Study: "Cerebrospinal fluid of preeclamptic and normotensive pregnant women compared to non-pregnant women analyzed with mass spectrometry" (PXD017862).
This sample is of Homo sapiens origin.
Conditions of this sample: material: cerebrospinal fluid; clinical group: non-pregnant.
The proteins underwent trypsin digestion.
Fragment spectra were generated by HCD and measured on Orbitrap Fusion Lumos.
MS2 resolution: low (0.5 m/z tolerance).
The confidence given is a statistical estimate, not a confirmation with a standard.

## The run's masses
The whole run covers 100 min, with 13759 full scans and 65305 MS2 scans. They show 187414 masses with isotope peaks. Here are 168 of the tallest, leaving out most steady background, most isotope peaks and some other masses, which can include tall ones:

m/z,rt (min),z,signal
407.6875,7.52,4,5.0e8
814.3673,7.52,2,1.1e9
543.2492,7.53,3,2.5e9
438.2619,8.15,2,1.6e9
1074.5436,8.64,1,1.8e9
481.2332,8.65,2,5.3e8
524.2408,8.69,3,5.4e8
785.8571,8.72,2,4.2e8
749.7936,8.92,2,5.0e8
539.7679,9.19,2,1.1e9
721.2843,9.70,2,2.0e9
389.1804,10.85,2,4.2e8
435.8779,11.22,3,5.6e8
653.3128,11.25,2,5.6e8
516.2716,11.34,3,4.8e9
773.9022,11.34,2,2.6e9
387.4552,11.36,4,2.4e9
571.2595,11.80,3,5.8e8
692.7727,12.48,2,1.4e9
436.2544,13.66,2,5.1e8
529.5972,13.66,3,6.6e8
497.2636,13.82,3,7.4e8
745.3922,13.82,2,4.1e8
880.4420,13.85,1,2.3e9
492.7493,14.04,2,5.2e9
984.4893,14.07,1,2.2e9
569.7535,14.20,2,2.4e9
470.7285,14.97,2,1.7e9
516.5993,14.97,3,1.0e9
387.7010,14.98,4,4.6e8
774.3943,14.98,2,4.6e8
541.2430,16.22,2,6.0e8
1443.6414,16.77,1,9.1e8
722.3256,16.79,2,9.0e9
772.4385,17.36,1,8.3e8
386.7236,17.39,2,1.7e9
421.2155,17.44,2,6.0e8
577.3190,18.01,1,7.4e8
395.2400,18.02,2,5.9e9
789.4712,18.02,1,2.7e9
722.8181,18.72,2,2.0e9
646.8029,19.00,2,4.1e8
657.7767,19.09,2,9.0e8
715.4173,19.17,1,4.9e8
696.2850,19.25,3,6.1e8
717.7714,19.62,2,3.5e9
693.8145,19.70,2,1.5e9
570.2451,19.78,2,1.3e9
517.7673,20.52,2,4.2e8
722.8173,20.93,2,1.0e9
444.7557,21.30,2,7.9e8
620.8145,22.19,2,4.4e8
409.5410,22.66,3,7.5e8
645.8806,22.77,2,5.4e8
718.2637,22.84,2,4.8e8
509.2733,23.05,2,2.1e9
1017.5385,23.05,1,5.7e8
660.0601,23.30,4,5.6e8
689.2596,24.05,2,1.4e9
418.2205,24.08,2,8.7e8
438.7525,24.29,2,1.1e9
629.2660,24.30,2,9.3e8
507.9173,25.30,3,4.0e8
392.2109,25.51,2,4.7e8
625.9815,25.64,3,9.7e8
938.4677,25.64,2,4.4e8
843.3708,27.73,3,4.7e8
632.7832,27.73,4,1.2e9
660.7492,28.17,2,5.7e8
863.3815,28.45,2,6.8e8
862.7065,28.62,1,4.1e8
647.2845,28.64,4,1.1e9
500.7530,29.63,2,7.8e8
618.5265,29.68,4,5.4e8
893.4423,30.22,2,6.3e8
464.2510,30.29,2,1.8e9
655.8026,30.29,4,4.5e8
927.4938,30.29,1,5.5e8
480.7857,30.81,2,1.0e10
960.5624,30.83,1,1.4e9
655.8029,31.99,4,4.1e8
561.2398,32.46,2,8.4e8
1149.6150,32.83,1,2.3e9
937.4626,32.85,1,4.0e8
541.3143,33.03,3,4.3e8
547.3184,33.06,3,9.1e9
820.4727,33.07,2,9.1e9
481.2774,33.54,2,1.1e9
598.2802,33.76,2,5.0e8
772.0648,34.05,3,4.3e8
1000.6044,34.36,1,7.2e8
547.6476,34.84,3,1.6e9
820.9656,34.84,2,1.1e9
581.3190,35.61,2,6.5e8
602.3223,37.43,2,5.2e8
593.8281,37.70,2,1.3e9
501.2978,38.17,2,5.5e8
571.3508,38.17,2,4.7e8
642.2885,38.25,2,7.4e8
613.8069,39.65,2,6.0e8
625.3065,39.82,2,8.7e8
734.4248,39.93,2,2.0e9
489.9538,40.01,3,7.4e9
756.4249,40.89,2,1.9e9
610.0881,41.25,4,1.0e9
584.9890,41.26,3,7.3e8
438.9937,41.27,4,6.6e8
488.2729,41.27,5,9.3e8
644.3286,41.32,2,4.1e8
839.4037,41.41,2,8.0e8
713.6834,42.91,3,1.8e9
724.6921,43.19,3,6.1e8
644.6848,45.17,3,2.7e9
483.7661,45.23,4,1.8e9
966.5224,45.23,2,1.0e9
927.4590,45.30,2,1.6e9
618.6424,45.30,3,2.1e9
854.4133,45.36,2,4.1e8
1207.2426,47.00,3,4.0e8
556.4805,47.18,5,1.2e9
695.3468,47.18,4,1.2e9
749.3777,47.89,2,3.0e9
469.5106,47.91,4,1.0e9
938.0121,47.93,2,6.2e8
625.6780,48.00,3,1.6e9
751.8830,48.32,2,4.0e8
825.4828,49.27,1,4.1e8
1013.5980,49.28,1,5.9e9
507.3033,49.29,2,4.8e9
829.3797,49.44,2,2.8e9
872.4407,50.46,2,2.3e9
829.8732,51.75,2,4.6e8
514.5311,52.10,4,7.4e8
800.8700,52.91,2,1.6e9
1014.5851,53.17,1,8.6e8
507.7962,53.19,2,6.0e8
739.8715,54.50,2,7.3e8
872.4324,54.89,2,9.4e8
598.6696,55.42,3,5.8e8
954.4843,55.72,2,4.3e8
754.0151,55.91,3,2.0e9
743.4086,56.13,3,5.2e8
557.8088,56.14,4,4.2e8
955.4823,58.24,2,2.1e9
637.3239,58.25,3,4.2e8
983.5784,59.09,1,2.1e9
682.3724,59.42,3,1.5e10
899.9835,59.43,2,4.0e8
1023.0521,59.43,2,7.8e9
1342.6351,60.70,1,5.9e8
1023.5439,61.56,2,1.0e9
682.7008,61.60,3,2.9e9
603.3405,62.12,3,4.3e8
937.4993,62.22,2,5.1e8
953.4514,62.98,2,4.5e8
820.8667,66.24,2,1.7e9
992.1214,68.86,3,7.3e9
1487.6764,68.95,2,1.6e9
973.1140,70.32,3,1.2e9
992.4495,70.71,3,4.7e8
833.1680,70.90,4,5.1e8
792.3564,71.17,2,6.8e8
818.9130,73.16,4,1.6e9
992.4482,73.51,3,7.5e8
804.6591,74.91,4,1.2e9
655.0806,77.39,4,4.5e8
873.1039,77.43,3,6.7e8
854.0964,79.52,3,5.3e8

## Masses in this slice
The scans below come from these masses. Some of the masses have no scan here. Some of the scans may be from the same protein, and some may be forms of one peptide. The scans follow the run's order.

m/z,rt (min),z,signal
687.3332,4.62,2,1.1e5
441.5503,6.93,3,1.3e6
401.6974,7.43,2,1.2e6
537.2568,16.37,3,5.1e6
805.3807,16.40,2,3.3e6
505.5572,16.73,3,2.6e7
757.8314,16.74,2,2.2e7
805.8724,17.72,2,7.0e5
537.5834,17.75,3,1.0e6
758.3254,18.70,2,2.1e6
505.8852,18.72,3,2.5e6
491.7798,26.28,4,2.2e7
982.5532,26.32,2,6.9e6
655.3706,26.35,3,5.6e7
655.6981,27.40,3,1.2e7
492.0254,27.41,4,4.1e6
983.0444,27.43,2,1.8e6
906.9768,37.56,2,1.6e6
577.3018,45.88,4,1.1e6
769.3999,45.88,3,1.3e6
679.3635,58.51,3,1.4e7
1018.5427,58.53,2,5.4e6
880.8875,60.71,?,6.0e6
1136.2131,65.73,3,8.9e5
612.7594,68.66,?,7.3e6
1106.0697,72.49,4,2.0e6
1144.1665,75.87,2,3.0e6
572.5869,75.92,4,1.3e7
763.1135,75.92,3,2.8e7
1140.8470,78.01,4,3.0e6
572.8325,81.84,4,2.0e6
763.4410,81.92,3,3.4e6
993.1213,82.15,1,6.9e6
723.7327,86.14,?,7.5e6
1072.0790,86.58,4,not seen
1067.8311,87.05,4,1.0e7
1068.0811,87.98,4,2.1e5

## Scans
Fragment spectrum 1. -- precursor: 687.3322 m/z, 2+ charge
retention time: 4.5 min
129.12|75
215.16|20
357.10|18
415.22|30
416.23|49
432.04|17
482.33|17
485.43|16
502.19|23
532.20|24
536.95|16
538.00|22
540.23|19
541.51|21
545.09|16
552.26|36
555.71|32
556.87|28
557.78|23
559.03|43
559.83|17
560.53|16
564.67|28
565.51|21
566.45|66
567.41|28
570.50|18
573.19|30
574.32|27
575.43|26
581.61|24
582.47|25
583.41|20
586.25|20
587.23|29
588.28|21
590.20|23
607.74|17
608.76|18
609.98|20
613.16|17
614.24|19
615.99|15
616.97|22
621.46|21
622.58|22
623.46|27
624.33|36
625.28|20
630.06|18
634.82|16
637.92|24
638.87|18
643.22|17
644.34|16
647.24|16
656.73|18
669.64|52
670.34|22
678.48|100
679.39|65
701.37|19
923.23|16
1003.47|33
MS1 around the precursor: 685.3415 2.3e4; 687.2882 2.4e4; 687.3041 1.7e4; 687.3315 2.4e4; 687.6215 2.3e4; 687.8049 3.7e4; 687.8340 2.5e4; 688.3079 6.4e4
Peptide: ELKEQQ[+0.9840]DSPGNK - toss-up, 55%; ELKEQ[+0.9840]QDSPGNK - long shot, 35%; ELKEQQDSPGN[+0.9840]K - long shot, 10%
From: Alpha-2-antiplasmin (SERPINF2, P08697)
Assigned peaks, assuming the first:
precursor-H2O 2+: 678.48
y1-H2O: 129.12
y10 2+: 566.45
y9: 1003.47
y4: 415.22
y5: 502.19
a2: 215.16
b4-H2O: 482.33

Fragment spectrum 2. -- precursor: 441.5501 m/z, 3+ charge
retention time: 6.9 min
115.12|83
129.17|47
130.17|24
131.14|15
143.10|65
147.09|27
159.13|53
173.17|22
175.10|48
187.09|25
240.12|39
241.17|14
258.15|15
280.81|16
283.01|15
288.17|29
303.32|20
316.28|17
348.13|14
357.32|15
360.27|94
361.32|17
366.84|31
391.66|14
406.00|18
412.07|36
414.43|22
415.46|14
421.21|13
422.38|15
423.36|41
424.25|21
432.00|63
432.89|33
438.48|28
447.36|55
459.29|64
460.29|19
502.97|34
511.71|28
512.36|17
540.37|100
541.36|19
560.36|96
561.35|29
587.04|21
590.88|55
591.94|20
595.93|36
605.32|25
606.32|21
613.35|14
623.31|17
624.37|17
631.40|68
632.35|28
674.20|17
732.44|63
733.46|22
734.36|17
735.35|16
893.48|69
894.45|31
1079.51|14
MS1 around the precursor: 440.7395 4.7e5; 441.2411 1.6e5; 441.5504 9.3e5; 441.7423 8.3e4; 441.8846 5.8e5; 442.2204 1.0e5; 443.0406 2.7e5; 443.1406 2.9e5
Peptide: no reliable match

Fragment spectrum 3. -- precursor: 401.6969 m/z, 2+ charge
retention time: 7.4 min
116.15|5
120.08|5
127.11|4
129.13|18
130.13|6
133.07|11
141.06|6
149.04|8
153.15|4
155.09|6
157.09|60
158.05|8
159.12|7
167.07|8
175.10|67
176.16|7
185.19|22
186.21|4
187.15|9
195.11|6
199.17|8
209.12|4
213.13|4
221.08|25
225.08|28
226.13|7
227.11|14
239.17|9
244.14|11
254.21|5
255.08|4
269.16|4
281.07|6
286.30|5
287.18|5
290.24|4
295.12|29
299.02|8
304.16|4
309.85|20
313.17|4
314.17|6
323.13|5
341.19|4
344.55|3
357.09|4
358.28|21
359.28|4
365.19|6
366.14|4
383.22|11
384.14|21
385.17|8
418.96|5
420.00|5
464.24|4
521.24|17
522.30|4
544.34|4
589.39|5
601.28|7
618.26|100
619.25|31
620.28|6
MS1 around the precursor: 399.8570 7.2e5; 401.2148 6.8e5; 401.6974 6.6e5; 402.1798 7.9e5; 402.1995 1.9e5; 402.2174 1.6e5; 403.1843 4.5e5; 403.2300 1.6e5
Peptide: SPPGVCSR - near certain, 99%
From: Alpha-2-antiplasmin (SERPINF2, P08697)
Assigned peaks:
y6: 618.26
y1: 175.10
a2: 157.09
y6 13C: 619.25
b2: 185.19
y7 2+: 358.28
y6 2+: 309.85
y5: 521.24
y2-H2O: 244.14
b2-H2O: 167.07
y6-NH3: 601.28
y3: 365.19
a3: 254.21
y5 13C: 522.30
y4: 464.24

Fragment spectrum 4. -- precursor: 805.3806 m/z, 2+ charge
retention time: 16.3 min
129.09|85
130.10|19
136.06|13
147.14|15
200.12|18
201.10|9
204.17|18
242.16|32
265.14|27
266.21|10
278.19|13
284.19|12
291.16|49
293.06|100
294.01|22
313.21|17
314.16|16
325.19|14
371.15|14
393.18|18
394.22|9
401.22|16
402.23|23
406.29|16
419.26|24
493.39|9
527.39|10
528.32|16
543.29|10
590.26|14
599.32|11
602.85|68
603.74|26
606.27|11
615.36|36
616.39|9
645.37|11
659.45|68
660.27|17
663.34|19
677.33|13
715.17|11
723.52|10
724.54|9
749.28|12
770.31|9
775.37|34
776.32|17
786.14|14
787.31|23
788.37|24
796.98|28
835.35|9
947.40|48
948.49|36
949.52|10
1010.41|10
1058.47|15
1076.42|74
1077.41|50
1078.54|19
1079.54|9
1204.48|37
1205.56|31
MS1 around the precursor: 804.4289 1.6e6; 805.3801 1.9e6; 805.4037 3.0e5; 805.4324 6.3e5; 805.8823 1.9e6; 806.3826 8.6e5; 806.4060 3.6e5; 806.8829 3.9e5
Peptide: YEIKEGDC[+57.0215]PVQSGK - near certain, 99%
From: Kininogen-1 (KNG1, P01042)
Assigned peaks:
b2: 293.06
y1-H2O: 129.09
y10: 1076.42
y12 2+: 659.45
y11 2+: 602.85
y10 13C: 1077.41
y3: 291.16
y9: 947.40
y11: 1204.48
y9 13C: 948.49
y6: 615.36
y7: 775.37
y11 13C: 1205.56
a2: 265.14
y4: 419.26
y4-NH3: 402.23
b5: 663.34
y2: 204.17
y7 13C: 776.32
y4-H2O: 401.22
b3: 406.29
y1: 147.14
y10-H2O: 1058.47
b5-H2O: 645.37
b7: 835.35
y6 13C: 616.39

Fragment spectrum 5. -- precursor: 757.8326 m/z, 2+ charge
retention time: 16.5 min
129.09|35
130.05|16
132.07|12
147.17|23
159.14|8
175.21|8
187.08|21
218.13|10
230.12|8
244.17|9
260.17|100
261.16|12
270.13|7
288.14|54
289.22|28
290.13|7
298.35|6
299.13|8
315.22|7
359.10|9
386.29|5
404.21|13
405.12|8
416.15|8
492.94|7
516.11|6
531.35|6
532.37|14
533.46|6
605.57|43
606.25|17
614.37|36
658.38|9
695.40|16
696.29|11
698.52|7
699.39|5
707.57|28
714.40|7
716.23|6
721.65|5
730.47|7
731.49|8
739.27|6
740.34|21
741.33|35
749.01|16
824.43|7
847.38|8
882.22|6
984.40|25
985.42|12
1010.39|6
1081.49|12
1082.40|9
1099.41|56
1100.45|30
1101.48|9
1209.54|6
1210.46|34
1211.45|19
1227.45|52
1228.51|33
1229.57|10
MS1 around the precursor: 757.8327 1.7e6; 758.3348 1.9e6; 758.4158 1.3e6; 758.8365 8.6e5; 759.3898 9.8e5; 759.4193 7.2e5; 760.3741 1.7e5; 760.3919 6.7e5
Peptide: TWQDC[+57.0215]EYKDAAK - near certain, 99%
From: Kininogen-1 (KNG1, P01042)
Assigned peaks:
a2: 260.17
y9: 1099.41
b2: 288.14
y10: 1227.45
y10 2+: 614.37
y1-H2O: 129.09
y10-NH3: 1210.46
y10 13C: 1228.51
y9 13C: 1100.45
y3: 289.22
y11 2+: 707.57
y8: 984.40
y1: 147.17
y10-NH3 13C: 1211.45
y6: 695.40
precursor-H2O 2+: 749.01
y5: 532.37
y4: 404.21
y8 13C: 985.42
y9-H2O: 1081.49
y2: 218.13
Imm-W: 159.14
b3: 416.15
b2-H2O: 270.13
y7: 824.43
y8 2+: 492.94
y5 13C: 533.46
b4: 531.35
y4-H2O: 386.29

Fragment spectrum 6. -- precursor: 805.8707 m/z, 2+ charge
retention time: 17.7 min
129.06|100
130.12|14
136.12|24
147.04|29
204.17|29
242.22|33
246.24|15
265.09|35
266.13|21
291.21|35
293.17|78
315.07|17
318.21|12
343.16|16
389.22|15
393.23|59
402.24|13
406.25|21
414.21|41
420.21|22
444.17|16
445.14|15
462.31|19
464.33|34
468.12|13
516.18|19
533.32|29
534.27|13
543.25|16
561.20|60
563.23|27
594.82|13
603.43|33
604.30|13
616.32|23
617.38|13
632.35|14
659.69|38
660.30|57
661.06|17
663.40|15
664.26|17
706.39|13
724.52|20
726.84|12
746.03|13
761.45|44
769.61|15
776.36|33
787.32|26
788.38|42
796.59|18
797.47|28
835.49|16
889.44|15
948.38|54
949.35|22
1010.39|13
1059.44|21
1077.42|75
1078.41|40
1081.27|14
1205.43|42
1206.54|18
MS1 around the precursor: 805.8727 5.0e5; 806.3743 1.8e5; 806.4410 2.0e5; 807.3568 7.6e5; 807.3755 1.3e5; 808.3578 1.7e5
Against scan 4, the neutral mass is about 0.98 Da heavier. The peaks in common include that scan's b2, b3, b5, b7, y1, y2 and y3.
Peptide: YEIKEGDC[+57.0215]PVQ[+0.9840]SGK - near certain, 99%
From: Kininogen-1 (KNG1, P01042)
Assigned peaks:
y1-H2O: 129.06
b2: 293.17
y10: 1077.42
y12 2+: 660.30
y9: 948.38
y11: 1205.43
y10 13C: 1078.41
a2: 265.09
y3: 291.21
y11 2+: 603.43
y7: 776.36
y2: 204.17
y1: 147.04
y6: 616.32
y4: 420.21
y9 13C: 949.35
b3: 406.25
y10-H2O: 1059.44
y13 2+: 724.52
b4-H2O: 516.18
y11 13C: 1206.54
b7: 835.49
b5: 663.40
y4-H2O: 402.24

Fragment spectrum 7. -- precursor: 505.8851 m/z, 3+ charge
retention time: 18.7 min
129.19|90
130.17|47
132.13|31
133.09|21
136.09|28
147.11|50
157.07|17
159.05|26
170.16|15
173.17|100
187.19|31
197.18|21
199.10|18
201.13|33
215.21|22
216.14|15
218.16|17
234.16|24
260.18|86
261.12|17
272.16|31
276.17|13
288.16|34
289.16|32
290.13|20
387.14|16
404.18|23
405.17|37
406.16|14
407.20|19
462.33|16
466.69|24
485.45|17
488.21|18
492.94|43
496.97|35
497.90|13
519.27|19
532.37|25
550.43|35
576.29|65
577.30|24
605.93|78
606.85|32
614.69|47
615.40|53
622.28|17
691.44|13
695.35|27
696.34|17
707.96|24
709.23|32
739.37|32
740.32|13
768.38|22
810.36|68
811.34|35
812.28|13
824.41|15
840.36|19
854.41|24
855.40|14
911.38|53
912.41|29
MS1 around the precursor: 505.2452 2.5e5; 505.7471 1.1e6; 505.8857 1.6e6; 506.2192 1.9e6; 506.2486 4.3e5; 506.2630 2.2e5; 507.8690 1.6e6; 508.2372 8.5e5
Against scan 5, the neutral mass is about 0.98 Da heavier. Recurring here: scan 5's b2, y1, y2, y4, y5, y6, y7 and y11 2+.
Peptide: TWQ[+0.9840]DC[+57.0215]EYKDAAK - very likely, 95%
From: Kininogen-1 (KNG1, P01042)
Assigned peaks:
y1-H2O: 129.19
a2: 260.18
y1: 147.11
y10 2+ or b9 2+: 614.69
y8 2+ or b7 2+: 492.94
y9 2+: 550.43
b2: 288.16
Imm-Y: 136.09
y6: 695.35
Imm-W: 159.05
y5: 532.37
y11 2+: 707.96
y4: 404.18
y2: 218.16
y4-NH3: 387.14
y7: 824.41

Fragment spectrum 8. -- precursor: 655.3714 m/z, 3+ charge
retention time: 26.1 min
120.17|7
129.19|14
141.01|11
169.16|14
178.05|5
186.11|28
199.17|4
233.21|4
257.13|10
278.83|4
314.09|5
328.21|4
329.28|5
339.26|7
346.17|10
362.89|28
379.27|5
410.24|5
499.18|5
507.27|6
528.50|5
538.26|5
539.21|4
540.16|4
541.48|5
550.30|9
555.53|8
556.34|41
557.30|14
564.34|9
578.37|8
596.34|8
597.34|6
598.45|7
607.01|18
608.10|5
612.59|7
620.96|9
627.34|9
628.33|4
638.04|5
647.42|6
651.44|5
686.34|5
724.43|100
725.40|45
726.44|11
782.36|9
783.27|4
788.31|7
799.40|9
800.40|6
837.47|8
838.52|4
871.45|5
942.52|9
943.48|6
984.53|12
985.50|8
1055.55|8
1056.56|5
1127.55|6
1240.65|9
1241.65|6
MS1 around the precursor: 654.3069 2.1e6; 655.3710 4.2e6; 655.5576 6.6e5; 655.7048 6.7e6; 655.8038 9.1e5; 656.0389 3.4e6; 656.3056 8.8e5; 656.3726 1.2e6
Peptide: ANAGKPKDPTFIPAPIQAK - near certain, 99%
From: Angiotensinogen (AGT, P01019)
Assigned peaks:
y7: 724.43
y7 13C: 725.40
y5: 556.34
b2: 186.11
y7 2+: 362.89
b18 3+: 607.01
y5 13C: 557.30
b3 2+ or y1-H2O: 129.19
y9: 984.53
b3: 257.13
y3: 346.17
b12 2+: 620.96
b8: 782.36
y6: 627.34
b11 2+: 564.34
b12: 1240.65
y8: 837.47
y9 13C: 985.50
Imm-F: 120.17
b12 13C: 1241.65
b11: 1127.55
b4: 314.09
y5-H2O: 538.26
y8 13C: 838.52
y3-H2O: 328.21
y5 2+: 278.83
b8 13C: 783.27
y6 13C: 628.33

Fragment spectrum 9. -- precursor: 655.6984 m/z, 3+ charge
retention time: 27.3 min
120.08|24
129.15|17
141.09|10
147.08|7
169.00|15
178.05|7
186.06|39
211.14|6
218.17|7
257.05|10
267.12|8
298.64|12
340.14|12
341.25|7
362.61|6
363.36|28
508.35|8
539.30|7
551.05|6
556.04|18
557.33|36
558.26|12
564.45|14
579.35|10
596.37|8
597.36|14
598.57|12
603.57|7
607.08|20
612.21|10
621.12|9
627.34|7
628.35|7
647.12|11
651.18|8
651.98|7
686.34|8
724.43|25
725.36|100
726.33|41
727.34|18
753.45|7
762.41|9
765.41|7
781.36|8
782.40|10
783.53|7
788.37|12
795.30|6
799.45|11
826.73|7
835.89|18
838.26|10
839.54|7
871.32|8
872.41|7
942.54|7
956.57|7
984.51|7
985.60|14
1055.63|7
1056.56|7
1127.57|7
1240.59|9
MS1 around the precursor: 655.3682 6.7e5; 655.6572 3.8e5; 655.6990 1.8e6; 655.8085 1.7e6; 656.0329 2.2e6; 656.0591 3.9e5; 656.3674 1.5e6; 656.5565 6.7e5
Relative to scan 8, this peptide measures about 0.98 Da heavier. The peaks in common include that scan's b3, b8, b11, b11 2+, b12, b12 2+, b18 3+ and y7 2+.
Peptide: ANAGKPKDPTFIPAPIQ[+0.9840]AK - very likely, 95%
From: Angiotensinogen (AGT, P01019)
Assigned peaks:
y7: 725.36
y7 13C: 726.33
b2: 186.06
y5: 557.33
y7 2+: 363.36
Imm-F: 120.08
b18 3+: 607.08
y1-H2O or b3 2+: 129.15
b2-NH3: 169.00
y9: 985.60
b11 2+: 564.45
y5 13C: 558.26
b8: 782.40
b3: 257.05
y14 2+: 762.41
b12: 1240.59
b12 2+: 621.12
y15 2+: 826.73
b11: 1127.57
y2: 218.17
b8-NH3: 765.41
b8 13C: 783.53
y1: 147.08

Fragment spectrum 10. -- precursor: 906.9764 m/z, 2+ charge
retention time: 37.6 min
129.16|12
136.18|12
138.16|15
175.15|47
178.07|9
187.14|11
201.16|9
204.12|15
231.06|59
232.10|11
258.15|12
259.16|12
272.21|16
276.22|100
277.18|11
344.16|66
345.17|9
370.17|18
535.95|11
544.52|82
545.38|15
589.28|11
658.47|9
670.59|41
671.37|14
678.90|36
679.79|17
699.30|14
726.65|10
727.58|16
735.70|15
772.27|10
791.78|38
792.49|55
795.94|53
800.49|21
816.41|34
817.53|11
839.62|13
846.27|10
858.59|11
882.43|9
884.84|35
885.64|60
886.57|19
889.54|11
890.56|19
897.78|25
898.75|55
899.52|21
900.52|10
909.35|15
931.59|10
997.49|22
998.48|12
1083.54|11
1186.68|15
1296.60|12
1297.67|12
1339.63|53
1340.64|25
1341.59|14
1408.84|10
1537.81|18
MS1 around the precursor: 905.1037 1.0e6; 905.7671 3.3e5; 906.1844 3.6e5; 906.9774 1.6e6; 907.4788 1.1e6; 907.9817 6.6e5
Peptide: TELLPGDRDNLAIQ[+0.9840]TR - very likely, 95%
From: Insulin-like growth factor-binding protein 7 (IGFBP7, Q16270)
Assigned peaks:
y2: 276.22
y9 2+: 544.52
b3: 344.16
b2: 231.06
y12-NH3: 1339.63
y1: 175.15
y14 2+: 791.78
y12 2+: 678.90
y7: 816.41
y12-NH3 13C: 1340.64
precursor-H2O 2+: 897.78
b9: 997.49
b14: 1537.81
b9 13C: 998.48
y2-H2O: 258.15
a10: 1083.54
y7 13C: 817.53
y5: 589.28
b13: 1408.84
y8: 931.59
b8: 882.43

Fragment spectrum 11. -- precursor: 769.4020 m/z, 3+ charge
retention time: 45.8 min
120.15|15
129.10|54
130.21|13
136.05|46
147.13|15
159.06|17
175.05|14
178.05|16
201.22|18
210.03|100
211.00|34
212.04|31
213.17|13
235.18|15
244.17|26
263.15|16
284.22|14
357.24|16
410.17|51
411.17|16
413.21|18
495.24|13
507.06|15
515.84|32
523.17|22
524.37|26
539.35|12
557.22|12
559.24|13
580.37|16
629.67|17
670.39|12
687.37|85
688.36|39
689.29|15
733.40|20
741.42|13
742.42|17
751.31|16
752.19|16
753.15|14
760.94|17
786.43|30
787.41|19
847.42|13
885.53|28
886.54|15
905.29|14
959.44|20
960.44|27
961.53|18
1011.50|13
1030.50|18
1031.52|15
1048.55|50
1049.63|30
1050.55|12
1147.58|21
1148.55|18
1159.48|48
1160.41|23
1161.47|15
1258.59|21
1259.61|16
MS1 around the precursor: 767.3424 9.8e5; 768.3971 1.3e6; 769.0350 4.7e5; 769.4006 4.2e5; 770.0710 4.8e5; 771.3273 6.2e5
Peptide: KLGQSLDCNAEVYVVPWEKK - very likely, 90%
From: Kininogen-1 (KNG1, P01042)
Assigned peaks:
y5: 687.37
y1-H2O: 129.10
b4-NH3: 410.17
y8: 1048.55
b11: 1159.48
Imm-Y: 136.05
y5 13C: 688.36
b10 2+: 515.84
y6: 786.43
y8 13C: 1049.63
y7: 885.53
b11 13C: 1160.41
b12: 1258.59
y9: 1147.58
b9: 959.44
y6 13C: 787.41
b10: 1030.50
y9 13C: 1148.55
b7: 742.42
b14 2+: 760.94
Imm-W: 159.06
b11 2+: 580.37
b4-NH3 13C: 411.17
b12 13C: 1259.61
y1: 147.13
y7 13C: 886.54

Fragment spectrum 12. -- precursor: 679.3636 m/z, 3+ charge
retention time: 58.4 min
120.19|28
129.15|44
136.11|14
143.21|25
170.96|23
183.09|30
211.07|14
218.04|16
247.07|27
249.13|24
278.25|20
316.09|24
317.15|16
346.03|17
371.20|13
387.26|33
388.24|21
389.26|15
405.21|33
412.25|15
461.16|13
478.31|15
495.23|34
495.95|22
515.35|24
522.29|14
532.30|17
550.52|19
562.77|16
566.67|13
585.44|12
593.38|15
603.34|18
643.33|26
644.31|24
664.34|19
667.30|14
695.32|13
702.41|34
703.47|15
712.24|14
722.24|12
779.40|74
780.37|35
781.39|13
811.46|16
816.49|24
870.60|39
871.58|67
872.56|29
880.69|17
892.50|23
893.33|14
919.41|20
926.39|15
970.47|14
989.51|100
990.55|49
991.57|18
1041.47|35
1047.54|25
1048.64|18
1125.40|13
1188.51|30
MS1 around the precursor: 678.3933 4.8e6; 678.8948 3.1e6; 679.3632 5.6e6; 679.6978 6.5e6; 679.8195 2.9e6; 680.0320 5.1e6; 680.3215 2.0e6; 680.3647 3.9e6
Peptide: KIYPTVNCQPLGMISLMK - near certain, 99%
From: Kininogen-1 (KNG1, P01042)
Assigned peaks:
y9: 989.51
y7: 779.40
y9 13C: 990.55
y1-H2O: 129.15
y7 13C: 780.37
y9 2+: 495.23
b6: 702.41
b3-H2O: 387.26
b3: 405.21
b9: 1047.54
b7 or y15 2+: 816.49
b9-H2O 2+: 515.35
y8: 892.50
y2: 278.25
b8: 919.41
b9 13C: 1048.64
b5: 603.34
b6 13C: 703.47
y4: 478.31
y8 13C: 893.33
Imm-Y: 136.11
y6: 722.24

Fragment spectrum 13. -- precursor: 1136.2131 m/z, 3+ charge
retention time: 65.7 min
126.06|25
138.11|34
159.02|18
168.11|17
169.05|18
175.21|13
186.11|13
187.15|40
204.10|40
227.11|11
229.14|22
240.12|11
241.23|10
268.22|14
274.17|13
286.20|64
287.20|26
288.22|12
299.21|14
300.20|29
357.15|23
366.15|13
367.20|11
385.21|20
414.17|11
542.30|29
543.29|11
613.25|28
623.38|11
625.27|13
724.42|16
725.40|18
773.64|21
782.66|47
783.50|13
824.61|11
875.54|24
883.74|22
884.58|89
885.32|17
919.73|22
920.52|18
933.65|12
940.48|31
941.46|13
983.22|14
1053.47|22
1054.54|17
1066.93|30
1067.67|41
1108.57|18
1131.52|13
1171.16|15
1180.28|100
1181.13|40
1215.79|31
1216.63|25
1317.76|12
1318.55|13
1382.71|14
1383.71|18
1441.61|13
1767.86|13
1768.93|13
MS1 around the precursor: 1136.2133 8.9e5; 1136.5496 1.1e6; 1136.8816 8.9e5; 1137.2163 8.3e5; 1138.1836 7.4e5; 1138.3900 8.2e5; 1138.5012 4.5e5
Peptide: VQ[+0.9840]ALNDMGFAPEPAVVMGHSGEDLPMVAPGNVR - very likely, 95%
From: Neuronal cell adhesion molecule (NRCAM, Q92823)
Assigned peaks:
y23 2+: 1180.28
y24 2+: 1215.79
y9: 940.48
y21 2+: 1066.93
b3: 300.20
y5: 542.30
y6: 613.25
y10: 1053.47
y17 2+: 883.74
b2: 229.14
a4: 385.21
y10 13C: 1054.54
y23-H2O 2+: 1171.16
y19 2+: 983.22
y1: 175.21
y9 13C: 941.46
b6-NH3: 625.27
y22 2+: 1131.52
y14: 1441.61
y2: 274.17
y26 2+: 1317.76
y18 2+: 933.65
y5 13C: 543.29

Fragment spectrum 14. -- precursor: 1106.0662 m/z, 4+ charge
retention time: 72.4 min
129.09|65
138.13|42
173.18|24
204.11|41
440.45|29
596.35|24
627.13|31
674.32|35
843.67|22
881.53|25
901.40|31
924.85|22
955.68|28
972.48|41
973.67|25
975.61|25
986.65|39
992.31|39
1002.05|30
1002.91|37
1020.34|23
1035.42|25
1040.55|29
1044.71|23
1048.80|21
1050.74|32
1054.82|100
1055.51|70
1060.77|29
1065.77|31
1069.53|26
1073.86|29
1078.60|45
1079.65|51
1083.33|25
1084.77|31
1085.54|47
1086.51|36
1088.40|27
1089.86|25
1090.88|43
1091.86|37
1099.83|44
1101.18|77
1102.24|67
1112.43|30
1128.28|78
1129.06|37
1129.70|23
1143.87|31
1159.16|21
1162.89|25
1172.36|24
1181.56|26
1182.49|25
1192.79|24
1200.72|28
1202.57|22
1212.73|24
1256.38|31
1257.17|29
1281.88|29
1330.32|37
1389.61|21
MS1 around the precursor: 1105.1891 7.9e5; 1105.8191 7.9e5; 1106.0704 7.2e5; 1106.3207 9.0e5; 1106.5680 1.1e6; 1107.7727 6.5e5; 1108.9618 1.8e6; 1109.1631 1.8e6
Peptide: GFPIKEDFLEQSEQ[+0.9840]LFGAKPVSLTGKQEDDLANINQWVK via the M+1 peak - toss-up, 45%; GFPIKEDFLEQSEQLFGAKPVSLTGKQ[+0.9840]EDDLANINQWVK via the M+1 peak - toss-up, 45%
From: Alpha-2-antiplasmin (SERPINF2, P08697)
Assigned peaks, assuming the first:
y20 2+: 1128.28
precursor-H2O 4+: 1101.18
y1-H2O: 129.09
y19 2+: 1079.65
y9: 1085.54
y8: 972.48
y17 2+: 986.65
y9 13C: 1086.51
y5: 674.32
y7: 901.40
y23 2+: 1256.38
b23 2+: 1281.88
b16 2+: 955.68
y10: 1200.72
b21 2+: 1181.56
y8 13C: 973.67
b19 2+: 1083.33
y25 3+: 924.85

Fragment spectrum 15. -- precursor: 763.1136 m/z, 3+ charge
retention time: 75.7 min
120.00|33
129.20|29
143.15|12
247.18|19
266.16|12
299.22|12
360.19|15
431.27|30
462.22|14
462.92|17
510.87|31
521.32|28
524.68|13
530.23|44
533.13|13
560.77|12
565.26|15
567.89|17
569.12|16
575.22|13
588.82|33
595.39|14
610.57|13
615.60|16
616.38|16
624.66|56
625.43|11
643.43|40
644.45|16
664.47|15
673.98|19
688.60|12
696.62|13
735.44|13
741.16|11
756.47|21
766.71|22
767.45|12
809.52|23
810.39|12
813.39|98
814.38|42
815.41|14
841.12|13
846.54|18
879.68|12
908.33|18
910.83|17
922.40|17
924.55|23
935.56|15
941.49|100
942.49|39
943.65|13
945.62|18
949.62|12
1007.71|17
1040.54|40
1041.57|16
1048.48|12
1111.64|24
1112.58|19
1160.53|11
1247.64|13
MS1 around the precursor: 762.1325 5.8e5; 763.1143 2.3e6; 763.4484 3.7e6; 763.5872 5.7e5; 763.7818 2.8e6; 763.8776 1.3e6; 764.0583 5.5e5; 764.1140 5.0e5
Peptide: LDAHKVLSALQAVQGLLVAQGR - near certain, 99%
From: Angiotensinogen (AGT, P01019)
Assigned peaks:
y9: 941.49
y8: 813.39
b12 2+: 624.66
y5: 530.23
y8 13C: 814.38
y10: 1040.54
y6: 643.43
y9 13C: 942.49
b11 2+: 588.82
y4: 431.27
y11: 1111.64
b15 2+: 766.71
y7: 756.47
b13 2+: 673.98
y11 13C: 1112.58
b8-H2O: 846.54
y10 13C: 1041.57
y6 13C: 644.45
b9: 935.56
b5: 565.26
b6: 664.47
y3: 360.19
b10 2+: 524.68
b12: 1247.64
b10: 1048.48
b17 2+: 879.68

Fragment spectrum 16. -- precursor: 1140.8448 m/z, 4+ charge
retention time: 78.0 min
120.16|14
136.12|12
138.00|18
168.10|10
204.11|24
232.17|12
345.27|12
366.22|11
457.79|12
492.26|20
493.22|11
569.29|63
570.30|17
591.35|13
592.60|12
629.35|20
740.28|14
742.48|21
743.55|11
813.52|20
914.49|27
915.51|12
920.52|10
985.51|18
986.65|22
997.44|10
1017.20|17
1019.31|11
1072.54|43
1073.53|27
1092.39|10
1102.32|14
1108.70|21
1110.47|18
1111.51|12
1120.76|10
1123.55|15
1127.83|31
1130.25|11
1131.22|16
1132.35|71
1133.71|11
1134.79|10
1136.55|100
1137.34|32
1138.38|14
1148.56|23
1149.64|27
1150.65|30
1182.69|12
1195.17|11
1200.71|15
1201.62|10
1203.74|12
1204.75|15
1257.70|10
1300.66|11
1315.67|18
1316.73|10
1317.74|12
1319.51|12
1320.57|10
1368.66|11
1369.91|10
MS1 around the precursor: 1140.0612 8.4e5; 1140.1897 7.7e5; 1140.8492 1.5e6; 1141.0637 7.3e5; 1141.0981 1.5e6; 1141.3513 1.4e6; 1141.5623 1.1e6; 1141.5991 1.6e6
Peptide: EPTESTQQLNKPEVLEVTLNRPFLFAVYDQSATALHFLGR via the M+1 peak - likely, 80%
From: Angiotensinogen (AGT, P01019), if the peptide is right
Assigned peaks:
y10: 1072.54
y8: 914.49
y10 13C: 1073.53
y6: 742.48
y5: 629.35
y4: 492.26
y7: 813.52
y12: 1315.67
y9: 985.51
b10-H2O: 1110.47
y11: 1200.71
Imm-F: 120.16
y8 2+: 457.79
y2: 232.17
Imm-Y: 136.12
y8 13C: 915.51
y23 2+: 1319.51
y31 3+ or y11-H2O: 1182.69
y3: 345.27
y24 2+ or y36 3+: 1368.66
b21-H2O 2+: 1195.17
y6 13C: 743.55
b9-NH3: 997.44
y12 13C: 1316.73
y11 13C: 1201.62

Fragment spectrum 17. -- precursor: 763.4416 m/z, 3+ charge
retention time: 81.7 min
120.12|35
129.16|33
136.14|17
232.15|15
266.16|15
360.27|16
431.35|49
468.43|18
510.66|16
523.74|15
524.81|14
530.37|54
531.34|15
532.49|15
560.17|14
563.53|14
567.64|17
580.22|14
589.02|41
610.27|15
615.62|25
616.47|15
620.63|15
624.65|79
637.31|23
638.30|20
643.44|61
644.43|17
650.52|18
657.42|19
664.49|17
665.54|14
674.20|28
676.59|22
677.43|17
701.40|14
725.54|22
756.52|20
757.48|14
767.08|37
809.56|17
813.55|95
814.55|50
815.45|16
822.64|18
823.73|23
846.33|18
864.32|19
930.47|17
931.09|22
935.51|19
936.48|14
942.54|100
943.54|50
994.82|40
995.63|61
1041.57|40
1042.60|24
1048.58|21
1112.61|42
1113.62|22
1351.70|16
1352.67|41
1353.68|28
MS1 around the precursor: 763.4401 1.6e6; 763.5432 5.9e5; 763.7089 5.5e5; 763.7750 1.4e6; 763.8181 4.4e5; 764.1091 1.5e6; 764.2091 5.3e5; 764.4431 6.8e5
Relative to scan 15, the neutral mass is about 0.98 Da heavier. Shared peaks include that scan's b13 2+, b15 2+, y3, y4, y5, y6, y7 and y8.
Peptide: LDAHKVLSALQAVQ[+0.9840]GLLVAQGR - very likely, 95%
From: Angiotensinogen (AGT, P01019)
Assigned peaks:
y9: 942.54
y8: 813.55
b12 2+: 624.65
y6: 643.44
y5: 530.37
y9 13C: 943.54
y8 13C: 814.55
y4: 431.35
y11: 1112.61
b11 2+: 589.02
y19 2+: 994.82
y10: 1041.57
b15 2+: 767.08
b13 2+: 674.20
b12-H2O 2+: 615.62
y10 13C: 1042.60
b16 2+: 823.73
y11 13C: 1113.62
b10 or b21-H2O 2+: 1048.58
y7: 756.52
b9: 935.51
b9 2+: 468.43
y6 13C: 644.43
b6: 664.49
y3: 360.27
y2: 232.15
y5 13C: 531.34
b9 13C: 936.48

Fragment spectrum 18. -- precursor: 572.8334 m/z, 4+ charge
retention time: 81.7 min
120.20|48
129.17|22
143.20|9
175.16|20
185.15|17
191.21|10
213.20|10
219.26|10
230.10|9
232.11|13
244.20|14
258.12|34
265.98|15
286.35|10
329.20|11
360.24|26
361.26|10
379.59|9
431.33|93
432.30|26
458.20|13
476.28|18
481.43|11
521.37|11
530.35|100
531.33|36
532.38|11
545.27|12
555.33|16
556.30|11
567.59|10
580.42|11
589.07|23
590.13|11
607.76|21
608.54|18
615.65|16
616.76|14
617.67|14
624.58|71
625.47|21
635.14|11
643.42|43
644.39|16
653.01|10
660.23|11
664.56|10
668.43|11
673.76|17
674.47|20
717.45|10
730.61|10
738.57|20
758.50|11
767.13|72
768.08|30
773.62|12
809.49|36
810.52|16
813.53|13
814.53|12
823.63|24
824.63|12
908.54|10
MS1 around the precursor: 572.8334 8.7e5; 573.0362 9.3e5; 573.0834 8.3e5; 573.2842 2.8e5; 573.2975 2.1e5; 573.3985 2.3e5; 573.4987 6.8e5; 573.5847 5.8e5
Peptide: LDAHKVLSALQ[+0.9840]AVQGLLVAQGR - toss-up, 45%; LDAHKVLSALQAVQ[+0.9840]GLLVAQGR - toss-up, 40%
From: Angiotensinogen (AGT, P01019)
Assigned peaks, assuming the first:
y5: 530.35
y4: 431.33
b15 2+: 767.13
y6: 643.42
y5 13C: 531.33
y4 13C: 432.30
y3: 360.24
b16 2+: 823.63
b14 2+ or y7-H2O: 738.57
y1: 175.16
b13 2+: 674.47
y6 13C: 644.39
y2: 232.11
y8: 813.53
b4 2+: 219.26

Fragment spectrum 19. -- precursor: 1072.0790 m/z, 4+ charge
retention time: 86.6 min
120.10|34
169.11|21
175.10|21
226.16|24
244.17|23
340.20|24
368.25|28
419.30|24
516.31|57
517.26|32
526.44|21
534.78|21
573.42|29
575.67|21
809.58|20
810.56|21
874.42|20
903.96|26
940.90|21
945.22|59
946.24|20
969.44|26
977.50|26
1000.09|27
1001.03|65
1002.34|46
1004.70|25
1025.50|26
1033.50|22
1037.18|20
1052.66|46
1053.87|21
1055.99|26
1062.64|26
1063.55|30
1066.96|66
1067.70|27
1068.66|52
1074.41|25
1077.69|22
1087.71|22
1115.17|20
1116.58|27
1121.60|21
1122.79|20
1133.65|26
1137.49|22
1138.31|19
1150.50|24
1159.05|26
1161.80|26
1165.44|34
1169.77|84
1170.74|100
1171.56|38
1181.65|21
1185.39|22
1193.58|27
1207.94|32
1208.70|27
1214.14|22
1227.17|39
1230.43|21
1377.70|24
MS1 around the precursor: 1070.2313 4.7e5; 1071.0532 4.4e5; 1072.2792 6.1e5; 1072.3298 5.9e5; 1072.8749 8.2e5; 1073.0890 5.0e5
Peptide: no reliable match

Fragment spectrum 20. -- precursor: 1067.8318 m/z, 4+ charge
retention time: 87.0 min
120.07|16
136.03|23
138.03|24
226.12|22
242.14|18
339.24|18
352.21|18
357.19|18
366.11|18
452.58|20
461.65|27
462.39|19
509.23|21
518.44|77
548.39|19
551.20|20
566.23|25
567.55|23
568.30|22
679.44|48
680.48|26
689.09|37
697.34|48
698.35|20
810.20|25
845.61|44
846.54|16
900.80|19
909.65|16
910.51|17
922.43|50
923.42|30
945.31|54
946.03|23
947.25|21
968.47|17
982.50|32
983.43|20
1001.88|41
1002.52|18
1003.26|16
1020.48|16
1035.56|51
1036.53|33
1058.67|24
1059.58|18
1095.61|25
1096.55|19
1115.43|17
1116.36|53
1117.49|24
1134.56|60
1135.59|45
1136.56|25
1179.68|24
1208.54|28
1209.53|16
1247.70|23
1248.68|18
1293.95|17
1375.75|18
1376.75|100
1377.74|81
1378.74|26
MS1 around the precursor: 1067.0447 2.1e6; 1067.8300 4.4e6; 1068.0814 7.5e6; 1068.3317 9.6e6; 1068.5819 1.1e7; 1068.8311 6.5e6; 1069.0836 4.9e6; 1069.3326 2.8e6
Peptide: TIHLTMPQLVLQGSYDLQDLLAQAELPAILHTELNLQK - near certain, 99%
From: Angiotensinogen (AGT, P01019)
Assigned peaks:
y12: 1376.75
y12 13C: 1377.74
b9 2+: 518.44
b10: 1134.56
y17 2+: 945.31
y30 3+: 1116.36
b9: 1035.56
b8: 922.43
b6: 697.34
b10 13C: 1135.59
y15 2+ or y7: 845.61
y12 2+: 689.09
b9 13C: 1036.53
y8: 982.50
b8 13C: 923.42
y10: 1208.54
b8 2+: 461.65
y14 2+: 810.20
y9: 1095.61
b5: 566.23
y21 2+: 1179.68
y2 2+: 138.03
b11: 1247.70
Imm-Y: 136.03
b6 13C: 698.35
y8 13C: 983.43
y9 13C: 1096.55
b11 13C: 1248.68
b3: 352.21
b12: 1375.75
y23 2+: 1293.95
b18 2+: 1020.48
y10 13C: 1209.53
y16 2+: 909.65

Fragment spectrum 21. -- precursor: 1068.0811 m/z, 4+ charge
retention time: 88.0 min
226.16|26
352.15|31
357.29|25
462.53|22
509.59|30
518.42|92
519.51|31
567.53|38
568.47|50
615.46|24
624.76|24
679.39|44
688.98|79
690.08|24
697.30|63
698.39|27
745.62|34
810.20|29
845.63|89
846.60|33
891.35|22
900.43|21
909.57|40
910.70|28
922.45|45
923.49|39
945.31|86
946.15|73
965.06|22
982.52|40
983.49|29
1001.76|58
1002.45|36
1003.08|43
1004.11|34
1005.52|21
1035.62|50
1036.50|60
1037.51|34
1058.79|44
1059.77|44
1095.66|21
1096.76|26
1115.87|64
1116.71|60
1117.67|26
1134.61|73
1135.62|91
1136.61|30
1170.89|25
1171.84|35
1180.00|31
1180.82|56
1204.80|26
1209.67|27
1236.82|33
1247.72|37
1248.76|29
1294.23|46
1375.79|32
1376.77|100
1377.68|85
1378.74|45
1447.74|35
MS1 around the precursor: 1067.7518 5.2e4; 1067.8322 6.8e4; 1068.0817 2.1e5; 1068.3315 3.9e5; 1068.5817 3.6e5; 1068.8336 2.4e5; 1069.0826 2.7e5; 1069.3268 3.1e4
Peptide: TIHLTMPQLVLQGSYDLQDLLAQAELPAILHTELNLQK via the M+1 peak - toss-up, 55%; TIHLTMPQLVLQGSYDLQ[+0.9840]DLLAQAELPAILHTELNLQK - long shot, 15%; TIHLTMPQLVLQGSYDLQDLLAQ[+0.9840]AELPAILHTELNLQK - long shot, 10%
From: Angiotensinogen (AGT, P01019), if the peptide is right
Assigned peaks, assuming the first:
y12: 1376.77
b9 2+: 518.42
y15 2+ or y7: 845.63
y12 13C: 1377.68
b10: 1134.61
y20 2+: 1115.87
b6: 697.30
b9: 1035.62
b8: 922.45
y16 2+: 909.57
y8: 982.52
b11: 1247.72
y26 2+: 1447.74
y13 2+: 745.62
b12: 1375.79
b3: 352.15
y21 2+: 1180.00
b11 13C: 1248.76
y14 2+: 810.20
y8 13C: 983.49
b6 13C: 698.39
y5: 615.46
b11 2+: 624.76
y9: 1095.66

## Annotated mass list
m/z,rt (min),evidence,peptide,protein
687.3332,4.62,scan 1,ELKEQQ[+0.9840]DSPGNK (site uncertain),SERPINF2
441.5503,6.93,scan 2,unknown,-
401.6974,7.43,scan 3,SPPGVCSR,SERPINF2
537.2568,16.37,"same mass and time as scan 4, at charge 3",YEIKEGDC[+57.0215]PVQSGK,KNG1
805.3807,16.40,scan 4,YEIKEGDC[+57.0215]PVQSGK,KNG1
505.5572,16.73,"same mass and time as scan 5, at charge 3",TWQDC[+57.0215]EYKDAAK,KNG1
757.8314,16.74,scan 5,TWQDC[+57.0215]EYKDAAK,KNG1
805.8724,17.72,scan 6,YEIKEGDC[+57.0215]PVQ[+0.9840]SGK,KNG1
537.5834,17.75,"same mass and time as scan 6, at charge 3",YEIKEGDC[+57.0215]PVQ[+0.9840]SGK,KNG1
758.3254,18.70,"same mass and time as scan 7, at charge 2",TWQ[+0.9840]DC[+57.0215]EYKDAAK,KNG1
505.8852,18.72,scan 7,TWQ[+0.9840]DC[+57.0215]EYKDAAK,KNG1
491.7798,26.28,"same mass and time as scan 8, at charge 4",ANAGKPKDPTFIPAPIQAK,AGT
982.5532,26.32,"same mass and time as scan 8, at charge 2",ANAGKPKDPTFIPAPIQAK,AGT
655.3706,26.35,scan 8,ANAGKPKDPTFIPAPIQAK,AGT
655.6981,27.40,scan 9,ANAGKPKDPTFIPAPIQ[+0.9840]AK,AGT
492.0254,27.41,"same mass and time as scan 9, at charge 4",ANAGKPKDPTFIPAPIQ[+0.9840]AK,AGT
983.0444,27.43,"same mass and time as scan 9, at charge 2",ANAGKPKDPTFIPAPIQ[+0.9840]AK,AGT
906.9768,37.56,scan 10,TELLPGDRDNLAIQ[+0.9840]TR,IGFBP7
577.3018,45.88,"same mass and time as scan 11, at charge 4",KLGQSLDCNAEVYVVPWEKK,KNG1
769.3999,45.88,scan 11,KLGQSLDCNAEVYVVPWEKK,KNG1
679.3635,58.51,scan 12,KIYPTVNCQPLGMISLMK,KNG1
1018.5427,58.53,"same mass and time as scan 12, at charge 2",KIYPTVNCQPLGMISLMK,KNG1
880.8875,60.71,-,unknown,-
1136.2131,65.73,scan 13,VQ[+0.9840]ALNDMGFAPEPAVVMGHSGEDLPMVAPGNVR,NRCAM
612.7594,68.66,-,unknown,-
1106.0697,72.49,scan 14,GFPIKEDFLEQSEQ[+0.9840]LFGAKPVSLTGKQEDDLANINQWVK via the M+1 peak (uncertain),SERPINF2
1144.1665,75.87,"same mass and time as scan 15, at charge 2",LDAHKVLSALQAVQGLLVAQGR,AGT
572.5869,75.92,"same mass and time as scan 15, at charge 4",LDAHKVLSALQAVQGLLVAQGR,AGT
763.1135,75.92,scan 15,LDAHKVLSALQAVQGLLVAQGR,AGT
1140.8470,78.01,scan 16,EPTESTQQLNKPEVLEVTLNRPFLFAVYDQSATALHFLGR via the M+1 peak (uncertain),"AGT, if the peptide is right"
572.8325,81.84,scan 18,LDAHKVLSALQ[+0.9840]AVQGLLVAQGR (site uncertain),AGT
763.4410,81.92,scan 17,LDAHKVLSALQAVQ[+0.9840]GLLVAQGR,AGT
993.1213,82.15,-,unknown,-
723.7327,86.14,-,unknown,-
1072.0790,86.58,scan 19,unknown,-
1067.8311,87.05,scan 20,TIHLTMPQLVLQGSYDLQDLLAQAELPAILHTELNLQK,AGT
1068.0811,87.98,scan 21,TIHLTMPQLVLQGSYDLQDLLAQAELPAILHTELNLQK via the M+1 peak (uncertain),"AGT, if the peptide is right"

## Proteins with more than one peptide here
- Scans 1, 3 and 14: 3 peptides of Alpha-2-antiplasmin (SERPINF2, P08697). These scans cover residues 65-72, 171-209 and 443-454 of its 491 residues.
- Scans 4, 5, 6, 7, 11 and 12: 4 peptides of Kininogen-1 (KNG1, P01042). These scans cover residues 76-101 and 344-380 of its 644 residues.
- Scans 8, 9, 15, 17, 18 and 20: 3 peptides of Angiotensinogen (AGT, P01019). These scans cover residues 48-66, 166-187 and 367-404 of its 476 residues. Scans 16 and 21 may belong here too.